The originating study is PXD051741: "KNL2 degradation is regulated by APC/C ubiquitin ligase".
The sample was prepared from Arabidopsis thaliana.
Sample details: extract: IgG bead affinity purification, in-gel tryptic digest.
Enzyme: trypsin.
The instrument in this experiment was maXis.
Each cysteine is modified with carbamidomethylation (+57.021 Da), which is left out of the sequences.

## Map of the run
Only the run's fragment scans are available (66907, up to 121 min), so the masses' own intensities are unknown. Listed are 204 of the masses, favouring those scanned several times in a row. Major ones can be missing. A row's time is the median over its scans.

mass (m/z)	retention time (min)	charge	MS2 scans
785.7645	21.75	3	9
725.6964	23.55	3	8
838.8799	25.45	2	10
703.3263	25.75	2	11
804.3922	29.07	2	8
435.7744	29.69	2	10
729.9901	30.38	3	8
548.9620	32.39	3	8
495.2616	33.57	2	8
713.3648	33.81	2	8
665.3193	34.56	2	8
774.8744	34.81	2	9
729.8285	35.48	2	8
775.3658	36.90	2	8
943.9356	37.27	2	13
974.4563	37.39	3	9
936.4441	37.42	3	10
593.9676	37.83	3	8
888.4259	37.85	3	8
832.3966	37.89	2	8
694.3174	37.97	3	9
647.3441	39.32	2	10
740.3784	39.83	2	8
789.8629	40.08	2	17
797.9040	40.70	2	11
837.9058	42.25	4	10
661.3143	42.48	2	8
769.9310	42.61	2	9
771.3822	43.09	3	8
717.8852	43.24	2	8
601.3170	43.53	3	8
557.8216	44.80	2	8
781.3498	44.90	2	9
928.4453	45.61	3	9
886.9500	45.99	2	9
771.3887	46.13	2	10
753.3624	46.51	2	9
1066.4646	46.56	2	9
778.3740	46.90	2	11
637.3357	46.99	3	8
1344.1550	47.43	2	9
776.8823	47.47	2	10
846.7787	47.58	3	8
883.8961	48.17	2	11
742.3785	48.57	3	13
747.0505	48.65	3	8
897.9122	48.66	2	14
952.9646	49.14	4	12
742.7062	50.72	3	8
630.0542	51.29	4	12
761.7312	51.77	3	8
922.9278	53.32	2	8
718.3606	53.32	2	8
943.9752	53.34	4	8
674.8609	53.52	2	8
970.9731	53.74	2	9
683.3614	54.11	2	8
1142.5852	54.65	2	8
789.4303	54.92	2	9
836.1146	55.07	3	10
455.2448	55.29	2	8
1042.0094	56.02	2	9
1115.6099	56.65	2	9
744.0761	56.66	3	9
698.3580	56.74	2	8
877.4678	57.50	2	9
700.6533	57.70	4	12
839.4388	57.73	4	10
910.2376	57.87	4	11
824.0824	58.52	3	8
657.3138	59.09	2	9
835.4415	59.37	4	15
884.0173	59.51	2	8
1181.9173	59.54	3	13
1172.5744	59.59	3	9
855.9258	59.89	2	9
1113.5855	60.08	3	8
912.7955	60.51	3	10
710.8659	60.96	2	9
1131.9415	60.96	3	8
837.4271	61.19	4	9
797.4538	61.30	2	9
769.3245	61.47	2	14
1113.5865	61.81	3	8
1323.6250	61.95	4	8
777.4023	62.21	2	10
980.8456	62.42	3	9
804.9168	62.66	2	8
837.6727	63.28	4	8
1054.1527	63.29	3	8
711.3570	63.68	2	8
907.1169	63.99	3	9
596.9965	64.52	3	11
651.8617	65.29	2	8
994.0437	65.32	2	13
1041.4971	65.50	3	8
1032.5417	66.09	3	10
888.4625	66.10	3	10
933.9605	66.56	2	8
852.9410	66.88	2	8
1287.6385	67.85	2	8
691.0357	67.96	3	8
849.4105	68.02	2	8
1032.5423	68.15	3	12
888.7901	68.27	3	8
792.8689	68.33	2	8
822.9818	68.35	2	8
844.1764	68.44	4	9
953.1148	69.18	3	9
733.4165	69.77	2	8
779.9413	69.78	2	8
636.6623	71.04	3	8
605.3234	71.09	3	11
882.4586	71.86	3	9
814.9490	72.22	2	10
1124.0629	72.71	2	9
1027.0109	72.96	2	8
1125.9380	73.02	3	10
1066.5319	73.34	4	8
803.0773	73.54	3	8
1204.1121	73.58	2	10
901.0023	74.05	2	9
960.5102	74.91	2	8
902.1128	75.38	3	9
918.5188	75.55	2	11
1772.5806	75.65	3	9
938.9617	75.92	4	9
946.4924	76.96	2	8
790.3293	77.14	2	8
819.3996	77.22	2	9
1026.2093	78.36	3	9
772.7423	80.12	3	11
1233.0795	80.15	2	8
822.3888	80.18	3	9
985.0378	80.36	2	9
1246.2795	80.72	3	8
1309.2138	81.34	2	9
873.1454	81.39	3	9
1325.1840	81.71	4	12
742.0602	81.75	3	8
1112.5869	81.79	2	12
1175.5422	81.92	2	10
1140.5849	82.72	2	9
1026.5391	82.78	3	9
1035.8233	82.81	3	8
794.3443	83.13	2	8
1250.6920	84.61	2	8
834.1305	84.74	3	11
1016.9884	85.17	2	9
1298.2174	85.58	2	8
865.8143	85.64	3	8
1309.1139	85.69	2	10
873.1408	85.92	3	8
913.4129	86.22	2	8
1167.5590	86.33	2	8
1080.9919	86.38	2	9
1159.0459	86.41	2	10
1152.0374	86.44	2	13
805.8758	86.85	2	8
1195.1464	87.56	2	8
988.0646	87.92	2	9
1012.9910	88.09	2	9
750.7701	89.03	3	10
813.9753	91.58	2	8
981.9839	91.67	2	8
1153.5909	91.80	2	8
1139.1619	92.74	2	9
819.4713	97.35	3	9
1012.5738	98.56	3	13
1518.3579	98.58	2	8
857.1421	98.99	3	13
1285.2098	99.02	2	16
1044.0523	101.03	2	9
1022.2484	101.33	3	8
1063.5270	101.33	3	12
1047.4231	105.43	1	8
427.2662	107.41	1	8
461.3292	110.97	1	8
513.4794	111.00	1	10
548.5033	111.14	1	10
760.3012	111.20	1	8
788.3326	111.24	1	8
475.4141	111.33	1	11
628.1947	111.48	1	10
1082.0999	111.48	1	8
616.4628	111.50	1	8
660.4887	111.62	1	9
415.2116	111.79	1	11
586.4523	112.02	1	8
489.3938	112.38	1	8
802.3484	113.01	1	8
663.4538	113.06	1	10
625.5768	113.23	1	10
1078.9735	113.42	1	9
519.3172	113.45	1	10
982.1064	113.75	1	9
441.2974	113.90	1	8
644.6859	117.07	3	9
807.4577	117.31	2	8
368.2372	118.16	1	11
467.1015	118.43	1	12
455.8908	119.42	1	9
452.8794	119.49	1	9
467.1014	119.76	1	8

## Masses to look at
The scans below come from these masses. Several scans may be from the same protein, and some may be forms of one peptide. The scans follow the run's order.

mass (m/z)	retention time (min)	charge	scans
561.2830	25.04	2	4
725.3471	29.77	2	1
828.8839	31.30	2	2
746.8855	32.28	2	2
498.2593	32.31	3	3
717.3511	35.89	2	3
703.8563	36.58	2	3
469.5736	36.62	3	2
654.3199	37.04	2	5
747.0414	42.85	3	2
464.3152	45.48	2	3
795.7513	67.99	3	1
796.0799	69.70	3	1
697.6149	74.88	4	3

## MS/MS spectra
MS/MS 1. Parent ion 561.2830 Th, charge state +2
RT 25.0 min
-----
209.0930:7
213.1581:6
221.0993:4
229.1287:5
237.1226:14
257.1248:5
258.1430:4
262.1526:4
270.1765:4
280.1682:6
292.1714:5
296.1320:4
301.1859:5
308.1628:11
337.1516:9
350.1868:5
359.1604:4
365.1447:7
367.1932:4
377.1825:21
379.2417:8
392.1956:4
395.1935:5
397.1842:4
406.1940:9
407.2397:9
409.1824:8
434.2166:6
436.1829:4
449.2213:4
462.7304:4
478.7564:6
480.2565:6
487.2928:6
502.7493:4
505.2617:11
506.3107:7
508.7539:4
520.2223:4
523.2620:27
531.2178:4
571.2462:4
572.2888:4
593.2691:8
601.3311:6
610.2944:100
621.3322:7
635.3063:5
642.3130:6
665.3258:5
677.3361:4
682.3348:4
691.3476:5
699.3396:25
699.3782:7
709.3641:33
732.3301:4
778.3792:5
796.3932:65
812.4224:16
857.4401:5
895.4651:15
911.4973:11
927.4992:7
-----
Proposed peptides:
1. EPVSVSGGYAR (0.99)
Protein: RNA-binding KH domain-containing protein PEPPER (PEP, Q9SZH4)
Fragment assignments:
- 209.0930: b(2)-H2O+
- 229.1287: y(2)-NH3+
- 308.1628: b(3)-H2O+
- 365.1447: int SGGY
- 392.1956: y(3)-NH3+
- 395.1935: b(4)-H2O+
- 523.2620: y(5)+
- 593.2691: y(6)-NH3+
- 610.2944: y(6)+
- 691.3476: y(7)-H2O+
- 709.3641: y(7)+
- 778.3792: y(8)-H2O+
- 796.3932: y(8)+
- 895.4651: y(9)+

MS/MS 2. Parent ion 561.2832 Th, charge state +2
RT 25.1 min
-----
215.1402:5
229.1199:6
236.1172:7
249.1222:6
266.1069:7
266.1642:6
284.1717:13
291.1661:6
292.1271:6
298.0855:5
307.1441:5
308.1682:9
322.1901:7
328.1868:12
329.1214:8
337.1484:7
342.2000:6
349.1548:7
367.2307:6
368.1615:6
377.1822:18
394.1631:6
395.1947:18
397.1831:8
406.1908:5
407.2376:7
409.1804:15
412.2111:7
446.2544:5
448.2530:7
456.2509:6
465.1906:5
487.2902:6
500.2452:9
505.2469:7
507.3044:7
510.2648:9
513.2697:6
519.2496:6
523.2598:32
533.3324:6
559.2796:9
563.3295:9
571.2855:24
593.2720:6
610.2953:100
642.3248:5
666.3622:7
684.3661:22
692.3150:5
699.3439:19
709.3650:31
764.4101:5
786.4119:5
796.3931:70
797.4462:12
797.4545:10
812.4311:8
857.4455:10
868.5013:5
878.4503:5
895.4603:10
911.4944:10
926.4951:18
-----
The same precursor as scan 1 and at about the same time. Shared peaks include scan 1's y(5)+, y(6)+, y(7)+, y(8)+ and y(9)+.
Proposed peptides:
1. EPVSVSGGYAR (0.99)
Protein: RNA-binding KH domain-containing protein PEPPER (PEP, Q9SZH4)
Fragment assignments:
- 292.1271: int GYA
- 395.1947: b(4)-H2O+
- 523.2598: y(5)+
- 593.2720: y(6)-NH3+
- 610.2953: y(6)+
- 709.3650: y(7)+
- 796.3931: y(8)+
- 878.4503: y(9)-NH3+
- 895.4603: y(9)+

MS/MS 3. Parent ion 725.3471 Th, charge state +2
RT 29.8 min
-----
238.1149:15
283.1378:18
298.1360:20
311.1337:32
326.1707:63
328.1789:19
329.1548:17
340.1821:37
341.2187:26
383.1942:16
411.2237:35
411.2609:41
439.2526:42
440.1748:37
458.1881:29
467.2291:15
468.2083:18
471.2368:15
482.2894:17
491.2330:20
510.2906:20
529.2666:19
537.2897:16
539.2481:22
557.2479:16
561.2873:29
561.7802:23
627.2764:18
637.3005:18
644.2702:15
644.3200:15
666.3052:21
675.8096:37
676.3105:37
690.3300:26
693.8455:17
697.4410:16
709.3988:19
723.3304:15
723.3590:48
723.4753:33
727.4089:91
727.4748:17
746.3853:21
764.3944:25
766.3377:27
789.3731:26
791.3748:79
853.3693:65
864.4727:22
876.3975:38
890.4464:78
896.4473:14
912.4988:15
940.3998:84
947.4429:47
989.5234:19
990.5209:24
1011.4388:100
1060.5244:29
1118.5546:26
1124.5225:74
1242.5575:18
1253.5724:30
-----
Proposed peptides:
1. VPEIASSEEM(+15.99)VSR (0.99)
Protein: Neurochondrin family protein (At4g32050, A0A654FUU3)
Fragment assignments:
- 326.1707: b(3)+
- 411.2237: int PEIA
- 411.2609: a(4)+
- 439.2526: b(4)+
- 491.2330: y(4)-NH3+
- 510.2906: b(5)+
- 637.3005: y(5)+
- 675.8096: y(12)++
- 676.3105: y(12)++ 13C
- 766.3377: y(6)+
- 789.3731: y(7)-CH4SO+
- 853.3693: y(7)+
- 876.3975: y(8)-CH4SO+
- 940.3998: y(8)+
- 947.4429: y(9)-CH4SO+
- 1011.4388: y(9)+
- 1060.5244: y(10)-CH4SO+
- 1124.5225: y(10)+
- 1253.5724: y(11)+
Probable co-eluting peptide: EAQEVVTEADVEK (2+), giving b(4)+ 458.1881, y(5)+ 561.2873, y(6)+ 690.3300, y(7)+ 791.3748, y(8)+ 890.4464, y(10)+ 1118.5546

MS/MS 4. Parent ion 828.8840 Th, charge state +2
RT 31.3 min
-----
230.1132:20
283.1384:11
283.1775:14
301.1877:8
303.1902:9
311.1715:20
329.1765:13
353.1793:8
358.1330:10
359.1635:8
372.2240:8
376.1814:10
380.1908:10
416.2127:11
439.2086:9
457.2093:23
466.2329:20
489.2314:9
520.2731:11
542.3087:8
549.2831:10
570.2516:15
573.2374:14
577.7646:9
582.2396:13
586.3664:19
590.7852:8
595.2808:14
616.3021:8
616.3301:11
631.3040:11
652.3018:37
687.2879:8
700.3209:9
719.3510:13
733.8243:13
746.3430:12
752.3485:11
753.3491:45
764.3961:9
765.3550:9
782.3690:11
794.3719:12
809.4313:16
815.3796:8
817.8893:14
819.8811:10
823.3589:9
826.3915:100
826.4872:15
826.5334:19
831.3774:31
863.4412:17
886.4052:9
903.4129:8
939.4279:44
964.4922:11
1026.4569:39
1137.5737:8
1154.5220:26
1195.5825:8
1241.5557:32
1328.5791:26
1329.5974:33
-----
Proposed peptides:
1. AASVSSQSWTGEYQR (0.99)
Protein: GTPase LSG1-2 (LSG1-2, Q9SJF1)
Fragment assignments:
- 230.1132: b(3)+
- 301.1877: a(4)+
- 311.1715: b(4)-H2O+
- 329.1765: b(4)+
- 416.2127: b(5)+
- 466.2329: y(3)+
- 577.7646: y(9)++
- 595.2808: y(4)+
- 631.3040: b(7)+
- 652.3018: y(5)+
- 700.3209: b(8)-H2O+
- 753.3491: y(6)+
- 819.8811: p-H2O++
- 886.4052: b(9)-H2O+
- 939.4279: y(7)+
- 1026.4569: y(8)+
- 1154.5220: y(9)+
- 1241.5557: y(10)+
- 1328.5791: y(11)+

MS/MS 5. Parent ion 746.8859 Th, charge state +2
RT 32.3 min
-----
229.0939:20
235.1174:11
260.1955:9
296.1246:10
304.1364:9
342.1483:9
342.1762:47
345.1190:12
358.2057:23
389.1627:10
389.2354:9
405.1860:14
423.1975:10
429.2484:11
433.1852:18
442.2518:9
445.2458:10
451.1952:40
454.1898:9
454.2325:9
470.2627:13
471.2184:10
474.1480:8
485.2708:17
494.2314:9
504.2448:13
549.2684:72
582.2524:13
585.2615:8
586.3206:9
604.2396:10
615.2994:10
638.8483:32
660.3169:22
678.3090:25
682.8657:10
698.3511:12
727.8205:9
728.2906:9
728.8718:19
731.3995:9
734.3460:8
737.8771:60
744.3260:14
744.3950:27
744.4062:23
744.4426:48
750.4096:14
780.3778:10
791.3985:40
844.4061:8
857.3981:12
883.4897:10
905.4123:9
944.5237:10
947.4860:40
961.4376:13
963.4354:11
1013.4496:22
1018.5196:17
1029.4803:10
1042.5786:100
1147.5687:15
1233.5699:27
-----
Proposed peptides:
1. ESPHPDQITVEIK (0.90)
Protein: RNA-binding KH domain-containing protein PEPPER (PEP, Q9SZH4)
Fragment assignments:
- 260.1955: y(2)+
- 296.1246: b(3)-H2O+
- 389.2354: y(3)+
- 423.1975: a(4)+
- 433.1852: b(4)-H2O+
- 451.1952: b(4)+
- 494.2314: b(9)-H2O++
- 638.8483: y(11)++
- 737.8771: p-H2O++
- 1042.5786: y(9)+
- 1233.5699: b(11)+

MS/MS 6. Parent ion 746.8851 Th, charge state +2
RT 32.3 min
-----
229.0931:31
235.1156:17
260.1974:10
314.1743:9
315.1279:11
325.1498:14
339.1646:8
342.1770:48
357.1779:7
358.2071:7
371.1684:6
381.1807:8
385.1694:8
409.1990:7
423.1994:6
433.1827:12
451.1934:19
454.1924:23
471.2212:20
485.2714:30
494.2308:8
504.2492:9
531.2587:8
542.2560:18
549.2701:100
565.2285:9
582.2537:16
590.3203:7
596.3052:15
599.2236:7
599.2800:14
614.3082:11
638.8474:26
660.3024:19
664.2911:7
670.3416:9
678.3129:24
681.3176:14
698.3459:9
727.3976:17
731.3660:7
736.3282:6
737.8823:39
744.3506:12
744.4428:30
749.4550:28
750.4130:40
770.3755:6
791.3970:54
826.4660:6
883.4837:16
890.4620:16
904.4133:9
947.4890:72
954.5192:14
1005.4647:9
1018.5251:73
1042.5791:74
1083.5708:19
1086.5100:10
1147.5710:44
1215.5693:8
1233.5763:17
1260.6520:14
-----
The same precursor as scan 5 and at about the same time. Shared peaks include scan 5's b(4)+, b(11)+, y(2)+, y(9)+ and y(11)++.
Proposed peptides:
1. ESPHPDQITVEIK (0.99)
Protein: RNA-binding KH domain-containing protein PEPPER (PEP, Q9SZH4)
Fragment assignments:
- 260.1974: y(2)+
- 423.1994: a(4)+
- 433.1827: b(4)-H2O+
- 451.1934: b(4)+
- 494.2308: b(9)-H2O++
- 590.3203: y(10)++
- 638.8474: y(11)++
- 737.8823: p-H2O++
- 904.4133: b(8)+
- 1005.4647: b(9)+
- 1042.5791: y(9)+
- 1215.5693: b(11)-H2O+
- 1233.5763: b(11)+

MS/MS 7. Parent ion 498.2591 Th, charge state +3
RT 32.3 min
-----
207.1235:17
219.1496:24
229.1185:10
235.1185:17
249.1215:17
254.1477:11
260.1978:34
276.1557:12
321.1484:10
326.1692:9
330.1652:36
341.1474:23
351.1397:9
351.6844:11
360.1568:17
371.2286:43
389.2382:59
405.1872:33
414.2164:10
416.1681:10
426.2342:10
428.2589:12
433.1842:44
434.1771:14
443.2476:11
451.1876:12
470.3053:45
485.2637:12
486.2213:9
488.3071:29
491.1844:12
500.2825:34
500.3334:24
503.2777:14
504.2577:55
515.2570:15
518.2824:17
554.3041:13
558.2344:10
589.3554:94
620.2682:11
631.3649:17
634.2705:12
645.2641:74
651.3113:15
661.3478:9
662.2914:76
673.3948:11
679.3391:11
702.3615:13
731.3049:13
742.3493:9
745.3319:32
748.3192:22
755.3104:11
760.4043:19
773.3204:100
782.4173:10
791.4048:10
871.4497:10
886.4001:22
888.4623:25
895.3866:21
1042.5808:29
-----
The same neutral mass as scan 6, in a different charge state and at about the same time. Shared peaks include scan 6's b(4)+, y(2)+ and y(9)+.
Proposed peptides:
1. ESPHPDQITVEIK (0.90)
Protein: RNA-binding KH domain-containing protein PEPPER (PEP, Q9SZH4)
Fragment assignments:
- 260.1978: y(2)+
- 330.1652: int TVE
- 341.1474: int PDQ
- 371.2286: y(3)-H2O+
- 389.2382: y(3)+
- 426.2342: y(11)+++
- 433.1842: b(4)-H2O+
- 443.2476: int ITVE
- 451.1876: b(4)+
- 470.3053: y(4)-H2O+
- 488.3071: y(4)+
- 589.3554: y(5)+
- 645.2641: b(6)-H2O+
- 773.3204: b(7)-H2O+
- 886.4001: b(8)-H2O+
- 1042.5808: y(9)+

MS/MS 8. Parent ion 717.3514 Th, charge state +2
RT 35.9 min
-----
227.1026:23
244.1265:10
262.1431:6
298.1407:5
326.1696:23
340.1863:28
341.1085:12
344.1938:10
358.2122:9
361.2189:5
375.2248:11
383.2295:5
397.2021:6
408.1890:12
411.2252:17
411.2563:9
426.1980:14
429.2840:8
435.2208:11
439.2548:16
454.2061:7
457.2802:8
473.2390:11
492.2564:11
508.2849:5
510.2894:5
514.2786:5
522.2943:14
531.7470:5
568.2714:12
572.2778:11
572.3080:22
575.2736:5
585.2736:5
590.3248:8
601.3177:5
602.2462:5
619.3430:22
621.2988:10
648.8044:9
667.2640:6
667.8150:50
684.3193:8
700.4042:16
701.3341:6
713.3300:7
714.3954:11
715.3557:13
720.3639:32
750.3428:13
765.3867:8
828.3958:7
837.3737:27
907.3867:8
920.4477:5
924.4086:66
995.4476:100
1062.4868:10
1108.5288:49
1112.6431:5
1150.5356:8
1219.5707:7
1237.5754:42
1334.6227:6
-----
Compared with scan 3, this peptide measures about 15.99 Da lighter. The peaks in common include that scan's b(3)+, b(4)+ and b(5)+. Shifted by that mass: that scan's y(5)+ to 621.2988, y(6)+ to 750.3428, y(7)+ to 837.3737, y(8)+ to 924.4086, y(9)+ to 995.4476.
Proposed peptides:
1. VPEIASSEEMVSR (0.99)
Protein: Neurochondrin family protein (At4g32050, A0A654FUU3)
Fragment assignments:
- 227.1026: int PE
- 326.1696: b(3)+
- 340.1863: int PEI
- 344.1938: y(3)-NH3+
- 361.2189: y(3)+
- 411.2252: int PEIA
- 411.2563: a(4)+
- 439.2548: b(4)+
- 492.2564: y(4)+
- 510.2894: b(5)+
- 621.2988: y(5)+
- 667.8150: y(12)++
- 750.3428: y(6)+
- 837.3737: y(7)+
- 907.3867: y(8)-NH3+
- 924.4086: y(8)+
- 995.4476: y(9)+
- 1108.5288: y(10)+
- 1219.5707: y(11)-H2O+
- 1237.5754: y(11)+
- 1334.6227: y(12)+

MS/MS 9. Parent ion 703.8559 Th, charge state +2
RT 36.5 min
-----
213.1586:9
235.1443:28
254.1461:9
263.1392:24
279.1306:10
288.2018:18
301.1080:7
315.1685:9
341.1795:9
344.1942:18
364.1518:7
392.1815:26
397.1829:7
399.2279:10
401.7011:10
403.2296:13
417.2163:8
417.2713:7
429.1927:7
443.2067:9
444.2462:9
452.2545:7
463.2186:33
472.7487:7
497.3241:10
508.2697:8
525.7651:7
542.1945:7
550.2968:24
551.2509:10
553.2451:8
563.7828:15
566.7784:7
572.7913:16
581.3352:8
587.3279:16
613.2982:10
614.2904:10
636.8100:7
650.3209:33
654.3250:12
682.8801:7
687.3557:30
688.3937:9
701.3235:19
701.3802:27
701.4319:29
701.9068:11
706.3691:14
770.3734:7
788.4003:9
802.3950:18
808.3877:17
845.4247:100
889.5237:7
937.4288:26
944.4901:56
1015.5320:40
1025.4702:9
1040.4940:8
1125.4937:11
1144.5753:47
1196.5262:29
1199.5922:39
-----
Proposed peptides:
1. VYEAVGTHFLDR (0.99)
Protein: Neurochondrin family protein (At4g32050, A0A654FUU3)
Fragment assignments:
- 235.1443: a(2)+
- 263.1392: b(2)+
- 364.1518: int YEA
- 392.1815: b(3)+
- 403.2296: y(3)+
- 443.2067: int GTHF
- 463.2186: b(4)+
- 472.7487: y(8)++
- 508.2697: y(9)++
- 550.2968: y(4)+
- 563.7828: y(10)-H2O++
- 572.7913: y(10)++
- 654.3250: y(11)++
- 687.3557: y(5)+
- 788.4003: y(6)+
- 845.4247: y(7)+
- 944.4901: y(8)+
- 1015.5320: y(9)+
- 1144.5753: y(10)+

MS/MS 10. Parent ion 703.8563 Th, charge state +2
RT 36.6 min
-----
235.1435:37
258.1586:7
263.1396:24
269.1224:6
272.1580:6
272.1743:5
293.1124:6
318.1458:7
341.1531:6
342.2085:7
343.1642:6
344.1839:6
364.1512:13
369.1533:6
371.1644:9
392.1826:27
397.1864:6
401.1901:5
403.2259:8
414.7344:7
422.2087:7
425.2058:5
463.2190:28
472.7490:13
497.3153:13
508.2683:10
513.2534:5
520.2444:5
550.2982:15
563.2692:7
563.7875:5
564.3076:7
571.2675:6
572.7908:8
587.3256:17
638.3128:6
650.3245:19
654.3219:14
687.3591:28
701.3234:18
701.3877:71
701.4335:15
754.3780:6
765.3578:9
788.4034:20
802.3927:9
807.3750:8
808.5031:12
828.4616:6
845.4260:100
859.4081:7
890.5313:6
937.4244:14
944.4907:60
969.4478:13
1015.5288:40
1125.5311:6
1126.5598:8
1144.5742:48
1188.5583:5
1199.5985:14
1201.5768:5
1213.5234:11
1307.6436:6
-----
The same precursor as scan 9 and at about the same time. Shared peaks include scan 9's y(7)+, y(8)+, y(8)++, y(9)+, y(9)++, y(10)+, y(10)++ and y(11)++.
Proposed peptides:
1. VYEAVGTHFLDR (0.99)
Protein: Neurochondrin family protein (At4g32050, A0A654FUU3)
Fragment assignments:
- 235.1435: a(2)+
- 263.1396: b(2)+
- 293.1124: int YE
- 364.1512: int YEA
- 392.1826: b(3)+
- 403.2259: y(3)+
- 463.2190: b(4)+
- 472.7490: y(8)++
- 508.2683: y(9)++
- 550.2982: y(4)+
- 563.7875: y(10)-H2O++
- 572.7908: y(10)++
- 654.3219: y(11)++
- 687.3591: y(5)+
- 788.4034: y(6)+
- 845.4260: y(7)+
- 944.4907: y(8)+
- 1015.5288: y(9)+
- 1126.5598: y(10)-H2O+
- 1144.5742: y(10)+
- 1307.6436: y(11)+

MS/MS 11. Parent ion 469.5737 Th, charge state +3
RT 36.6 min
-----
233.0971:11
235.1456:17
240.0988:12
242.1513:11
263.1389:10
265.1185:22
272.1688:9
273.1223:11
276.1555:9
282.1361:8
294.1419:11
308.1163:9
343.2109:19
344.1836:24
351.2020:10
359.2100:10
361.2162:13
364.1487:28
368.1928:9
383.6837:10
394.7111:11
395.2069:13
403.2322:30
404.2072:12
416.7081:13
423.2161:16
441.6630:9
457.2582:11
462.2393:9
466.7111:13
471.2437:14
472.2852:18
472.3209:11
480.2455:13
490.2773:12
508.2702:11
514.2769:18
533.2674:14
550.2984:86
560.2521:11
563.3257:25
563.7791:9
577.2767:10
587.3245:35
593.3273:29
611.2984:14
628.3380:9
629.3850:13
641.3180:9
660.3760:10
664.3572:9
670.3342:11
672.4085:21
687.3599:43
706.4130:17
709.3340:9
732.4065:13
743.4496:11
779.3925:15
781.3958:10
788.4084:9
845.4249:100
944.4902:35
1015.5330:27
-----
The same neutral mass as scan 10, in a different charge state and at about the same time. Recurring here: that scan's y(3)+, y(4)+, y(5)+, y(6)+, y(7)+, y(8)+, y(9)+ and y(9)++.
Proposed peptides:
1. VYEAVGTHFLDR (0.99)
Protein: Neurochondrin family protein (At4g32050, A0A654FUU3)
Fragment assignments:
- 235.1456: a(2)+
- 263.1389: b(2)+
- 273.1223: y(2)-NH3+
- 344.1836: y(5)++
- 364.1487: int YEA
- 394.7111: y(6)++
- 395.2069: int VGTH
- 403.2322: y(3)+
- 423.2161: y(7)++
- 508.2702: y(9)++
- 533.2674: y(4)-NH3+
- 550.2984: y(4)+
- 563.7791: y(10)-H2O++
- 670.3342: y(5)-NH3+
- 687.3599: y(5)+
- 788.4084: y(6)+
- 845.4249: y(7)+
- 944.4902: y(8)+
- 1015.5330: y(9)+

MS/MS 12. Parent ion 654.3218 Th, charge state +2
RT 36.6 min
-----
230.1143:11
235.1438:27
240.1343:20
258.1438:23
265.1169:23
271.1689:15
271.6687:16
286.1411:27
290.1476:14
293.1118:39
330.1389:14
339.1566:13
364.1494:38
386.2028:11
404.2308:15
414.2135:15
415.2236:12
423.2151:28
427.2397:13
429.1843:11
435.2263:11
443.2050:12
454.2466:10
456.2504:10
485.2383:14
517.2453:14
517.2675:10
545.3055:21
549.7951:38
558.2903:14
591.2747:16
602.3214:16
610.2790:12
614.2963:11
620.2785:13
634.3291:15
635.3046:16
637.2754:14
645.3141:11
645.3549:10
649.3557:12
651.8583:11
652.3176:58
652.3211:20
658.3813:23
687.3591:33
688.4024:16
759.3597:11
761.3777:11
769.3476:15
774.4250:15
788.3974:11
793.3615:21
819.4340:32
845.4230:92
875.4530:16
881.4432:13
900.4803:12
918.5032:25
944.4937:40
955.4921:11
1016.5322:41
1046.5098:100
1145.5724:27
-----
Against scan 9, the neutral mass is about 99.07 Da lighter. Recurring here: scan 9's y(5)+, y(6)+, y(7)+ and y(8)+. Moved by the same mass, divided by the ion's charge: that scan's b(3)+ to 293.1118 (b(2)+ here), b(4)+ to 364.1494 (b(3)+ here), y(8)++ to 423.2151 (y(7)++ here).
Proposed peptides:
1. YEAVGTHFLDR (0.99)
Protein: Neurochondrin family protein (At4g32050, A0A654FUU3)
Fragment assignments:
- 240.1343: int VGT-H2O
- 258.1438: int VGT
- 265.1169: a(2)+
- 290.1476: y(2)+
- 293.1118: b(2)+
- 364.1494: b(3)+
- 386.2028: y(3)-NH3+
- 414.2135: y(7)-H2O++
- 423.2151: y(7)++
- 443.2050: int GTHF
- 645.3141: p-H2O++
- 687.3591: y(5)+
- 788.3974: y(6)+
- 845.4230: y(7)+
- 944.4937: y(8)+

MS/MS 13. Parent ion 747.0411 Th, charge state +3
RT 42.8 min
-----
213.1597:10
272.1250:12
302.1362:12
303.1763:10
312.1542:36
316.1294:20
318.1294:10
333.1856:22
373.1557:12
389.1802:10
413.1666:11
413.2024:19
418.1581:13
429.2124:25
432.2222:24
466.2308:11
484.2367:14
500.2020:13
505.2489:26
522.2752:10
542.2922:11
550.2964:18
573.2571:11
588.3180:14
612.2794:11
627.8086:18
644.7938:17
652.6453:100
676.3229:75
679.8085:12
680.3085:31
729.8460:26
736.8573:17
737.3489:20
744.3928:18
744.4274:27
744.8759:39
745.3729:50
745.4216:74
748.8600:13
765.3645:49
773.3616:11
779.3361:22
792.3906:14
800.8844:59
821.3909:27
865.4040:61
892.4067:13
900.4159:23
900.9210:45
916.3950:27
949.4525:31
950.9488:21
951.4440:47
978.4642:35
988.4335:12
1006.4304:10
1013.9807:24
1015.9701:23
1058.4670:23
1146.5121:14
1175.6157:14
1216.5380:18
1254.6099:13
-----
Proposed peptides:
1. VIAPQM(+15.99)SELPDGSHAMEVAIK (0.90)
Protein: Neurochondrin family protein (At4g32050, A0A654FUU3)
Fragment assignments:
- 213.1597: b(2)+
- 627.8086: y(12)++
- 652.6453: y(18)+++
- 676.3229: y(19)+++
- 744.3928: y(7)-NH3+
- 792.3906: y(15)++
- 978.4642: y(18)++
- 1013.9807: y(19)++
- 1254.6099: b(12)+

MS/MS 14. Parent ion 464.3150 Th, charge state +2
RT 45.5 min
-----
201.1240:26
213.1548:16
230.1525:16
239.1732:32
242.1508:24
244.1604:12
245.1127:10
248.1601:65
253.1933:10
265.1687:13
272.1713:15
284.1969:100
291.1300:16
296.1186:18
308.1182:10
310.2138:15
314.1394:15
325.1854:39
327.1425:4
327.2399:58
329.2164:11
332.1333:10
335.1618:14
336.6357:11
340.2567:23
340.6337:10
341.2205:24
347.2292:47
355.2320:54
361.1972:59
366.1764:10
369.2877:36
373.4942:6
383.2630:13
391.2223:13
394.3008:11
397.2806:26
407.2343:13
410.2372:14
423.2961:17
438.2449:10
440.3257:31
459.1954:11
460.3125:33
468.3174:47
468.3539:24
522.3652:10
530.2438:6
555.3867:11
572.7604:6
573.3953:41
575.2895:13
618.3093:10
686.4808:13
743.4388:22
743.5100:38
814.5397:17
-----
Proposed peptides:
1. LAGLLLVTK (0.99)
Protein: Neurochondrin family protein (At4g32050, A0A654FUU3)
Fragment assignments:
- 230.1525: y(2)-H2O+
- 242.1508: b(3)+
- 248.1601: y(2)+
- 284.1969: int GLL
- 327.2399: a(4)+
- 329.2164: y(3)-H2O+
- 340.2567: int LLL
- 347.2292: y(3)+
- 355.2320: b(4)+
- 397.2806: int GLLL
- 440.3257: a(5)+
- 460.3125: y(4)+
- 468.3174: b(5)+
- 555.3867: y(5)-H2O+
- 573.3953: y(5)+
- 686.4808: y(6)+
- 814.5397: y(8)+

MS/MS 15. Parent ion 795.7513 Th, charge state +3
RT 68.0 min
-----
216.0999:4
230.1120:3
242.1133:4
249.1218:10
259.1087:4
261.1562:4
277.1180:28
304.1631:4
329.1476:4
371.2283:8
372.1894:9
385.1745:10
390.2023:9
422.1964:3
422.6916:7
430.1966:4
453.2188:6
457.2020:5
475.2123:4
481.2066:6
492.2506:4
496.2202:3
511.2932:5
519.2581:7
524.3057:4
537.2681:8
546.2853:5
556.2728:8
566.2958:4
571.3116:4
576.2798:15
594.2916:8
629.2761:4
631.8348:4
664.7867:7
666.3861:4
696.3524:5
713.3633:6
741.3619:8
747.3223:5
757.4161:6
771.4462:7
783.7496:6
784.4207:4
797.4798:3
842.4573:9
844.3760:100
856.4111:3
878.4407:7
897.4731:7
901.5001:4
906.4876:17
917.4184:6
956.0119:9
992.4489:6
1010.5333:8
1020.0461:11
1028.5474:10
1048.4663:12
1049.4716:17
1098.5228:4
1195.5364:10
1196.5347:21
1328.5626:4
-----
Proposed peptides:
1. GTTSQVQTAEQLIQEFIINHK (0.90)
Protein: RNA-binding KH domain-containing protein PEPPER (PEP, Q9SZH4)
Fragment assignments:
- 242.1133: b(3)-H2O+
- 329.1476: b(4)-H2O+
- 372.1894: int EFI-H2O
- 390.2023: int EFI
- 457.2020: b(5)-H2O+
- 475.2123: b(5)+
- 511.2932: y(4)+
- 556.2728: b(6)-H2O+
- 571.3116: y(9)++
- 771.4462: y(6)+
- 842.4573: y(14)++
- 856.4111: b(9)-H2O+
- 897.4731: y(15)-H2O++
- 906.4876: y(15)++
- 956.0119: y(16)++
- 1010.5333: y(8)-H2O+
- 1020.0461: y(17)++
- 1028.5474: y(8)+

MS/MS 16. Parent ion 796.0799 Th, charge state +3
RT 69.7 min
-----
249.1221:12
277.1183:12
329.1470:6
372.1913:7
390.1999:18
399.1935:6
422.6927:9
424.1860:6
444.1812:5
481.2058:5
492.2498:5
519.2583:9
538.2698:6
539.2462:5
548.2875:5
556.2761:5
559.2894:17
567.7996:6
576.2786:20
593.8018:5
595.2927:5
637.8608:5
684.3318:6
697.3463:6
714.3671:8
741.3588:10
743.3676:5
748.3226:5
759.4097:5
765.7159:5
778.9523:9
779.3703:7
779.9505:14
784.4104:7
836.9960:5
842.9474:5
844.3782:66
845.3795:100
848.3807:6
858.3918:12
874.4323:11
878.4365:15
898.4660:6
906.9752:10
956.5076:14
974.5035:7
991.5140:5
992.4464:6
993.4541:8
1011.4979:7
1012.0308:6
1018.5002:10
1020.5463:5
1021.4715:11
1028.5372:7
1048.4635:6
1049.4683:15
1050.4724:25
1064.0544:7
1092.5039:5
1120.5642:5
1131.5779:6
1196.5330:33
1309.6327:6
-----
Relative to scan 15, the neutral mass is about 0.99 Da heavier. Moved by the same mass, divided by the ion's charge: scan 15's y(14)++ to 842.9474, y(15)++ to 906.9752, y(16)++ to 956.5076, y(17)++ to 1020.5463.
Proposed peptides:
1. GTTSQVQTAEQLIQEFIIN(+0.98)HK (0.65)
2. GTTSQVQTAEQ(+0.98)LIQEFIINHK (0.10)
Protein: RNA-binding KH domain-containing protein PEPPER (PEP, Q9SZH4), if the peptide is right
Fragment assignments under the best match:
- 329.1470: b(4)-H2O+
- 399.1935: y(3)+
- 556.2761: b(6)-H2O+
- 684.3318: b(7)-H2O+
- 842.9474: y(14)++
- 874.4323: b(9)+
- 898.4660: y(15)-NH3++
- 906.9752: y(15)++
- 956.5076: y(16)++
- 1012.0308: y(17)-NH3++
- 1020.5463: y(17)++
- 1064.0544: y(18)++
- 1120.5642: b(20)++

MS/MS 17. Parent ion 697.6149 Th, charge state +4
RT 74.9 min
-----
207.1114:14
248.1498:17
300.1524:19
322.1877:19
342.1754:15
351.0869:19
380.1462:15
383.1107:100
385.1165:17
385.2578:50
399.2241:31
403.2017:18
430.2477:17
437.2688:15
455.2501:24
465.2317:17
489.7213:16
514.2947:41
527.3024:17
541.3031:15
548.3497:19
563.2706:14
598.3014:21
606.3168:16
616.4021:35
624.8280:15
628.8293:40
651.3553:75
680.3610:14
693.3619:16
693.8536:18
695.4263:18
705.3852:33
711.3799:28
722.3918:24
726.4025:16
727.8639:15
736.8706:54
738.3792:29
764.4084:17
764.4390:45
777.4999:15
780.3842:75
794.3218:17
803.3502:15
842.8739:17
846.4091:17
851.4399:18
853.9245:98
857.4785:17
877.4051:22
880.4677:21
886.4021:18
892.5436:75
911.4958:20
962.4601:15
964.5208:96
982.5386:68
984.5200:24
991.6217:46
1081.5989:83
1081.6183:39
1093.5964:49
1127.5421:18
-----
Proposed peptides:
1. FEALHLLSAVFSSEYSELLHEPLR (0.99)
Protein: Neurochondrin family protein (At4g32050, A0A654FUU3)
Fragment assignments:
- 322.1877: int ALH
- 380.1462: int SEY
- 385.2578: y(3)+
- 514.2947: y(4)+
- 541.3031: b(10)++
- 598.3014: b(5)+
- 628.8293: y(10)++
- 651.3553: y(5)+
- 693.3619: y(11)++
- 711.3799: b(6)+
- 727.8639: y(12)-H2O++
- 736.8706: y(12)++
- 764.4390: y(6)+
- 780.3842: y(13)++
- 853.9245: y(14)++
- 911.4958: b(8)+
- 964.5208: b(9)-H2O+
- 982.5386: b(9)+
- 1081.5989: b(10)+
- 1093.5964: y(9)+

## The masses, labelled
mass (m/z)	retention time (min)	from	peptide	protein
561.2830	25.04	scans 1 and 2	EPVSVSGGYAR	PEP
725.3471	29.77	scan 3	VPEIASSEEM(+15.99)VSR	Neurochondrin family protein (A0A654FUU3)
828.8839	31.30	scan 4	AASVSSQSWTGEYQR	LSG1-2
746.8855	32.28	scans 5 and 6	ESPHPDQITVEIK	PEP
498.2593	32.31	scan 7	ESPHPDQITVEIK	PEP
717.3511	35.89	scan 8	VPEIASSEEMVSR	Neurochondrin family protein (A0A654FUU3)
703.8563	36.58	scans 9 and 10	VYEAVGTHFLDR	Neurochondrin family protein (A0A654FUU3)
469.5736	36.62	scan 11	VYEAVGTHFLDR	Neurochondrin family protein (A0A654FUU3)
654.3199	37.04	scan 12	YEAVGTHFLDR	Neurochondrin family protein (A0A654FUU3)
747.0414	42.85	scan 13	VIAPQM(+15.99)SELPDGSHAMEVAIK	Neurochondrin family protein (A0A654FUU3)
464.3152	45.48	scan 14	LAGLLLVTK	Neurochondrin family protein (A0A654FUU3)
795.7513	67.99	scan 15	GTTSQVQTAEQLIQEFIINHK	PEP
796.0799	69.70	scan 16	GTTSQVQTAEQLIQEFIIN(+0.98)HK (uncertain)	PEP, if the peptide is right
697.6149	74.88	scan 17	FEALHLLSAVFSSEYSELLHEPLR	Neurochondrin family protein (A0A654FUU3)

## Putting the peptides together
- Scans 1, 2, 5, 6, 7 and 15: 3 peptides of RNA-binding KH domain-containing protein PEPPER (PEP, Q9SZH4). These scans cover residues 378-422 of its 495 residues. Scan 16 may belong here too.
- Scans 3, 8, 9, 10, 11, 12, 13, 14 and 17: 6 peptides of Neurochondrin family protein (At4g32050, A0A654FUU3). These scans cover residues 29-37, 50-61, 93-105, 151-171 and 213-236 of its 618 residues.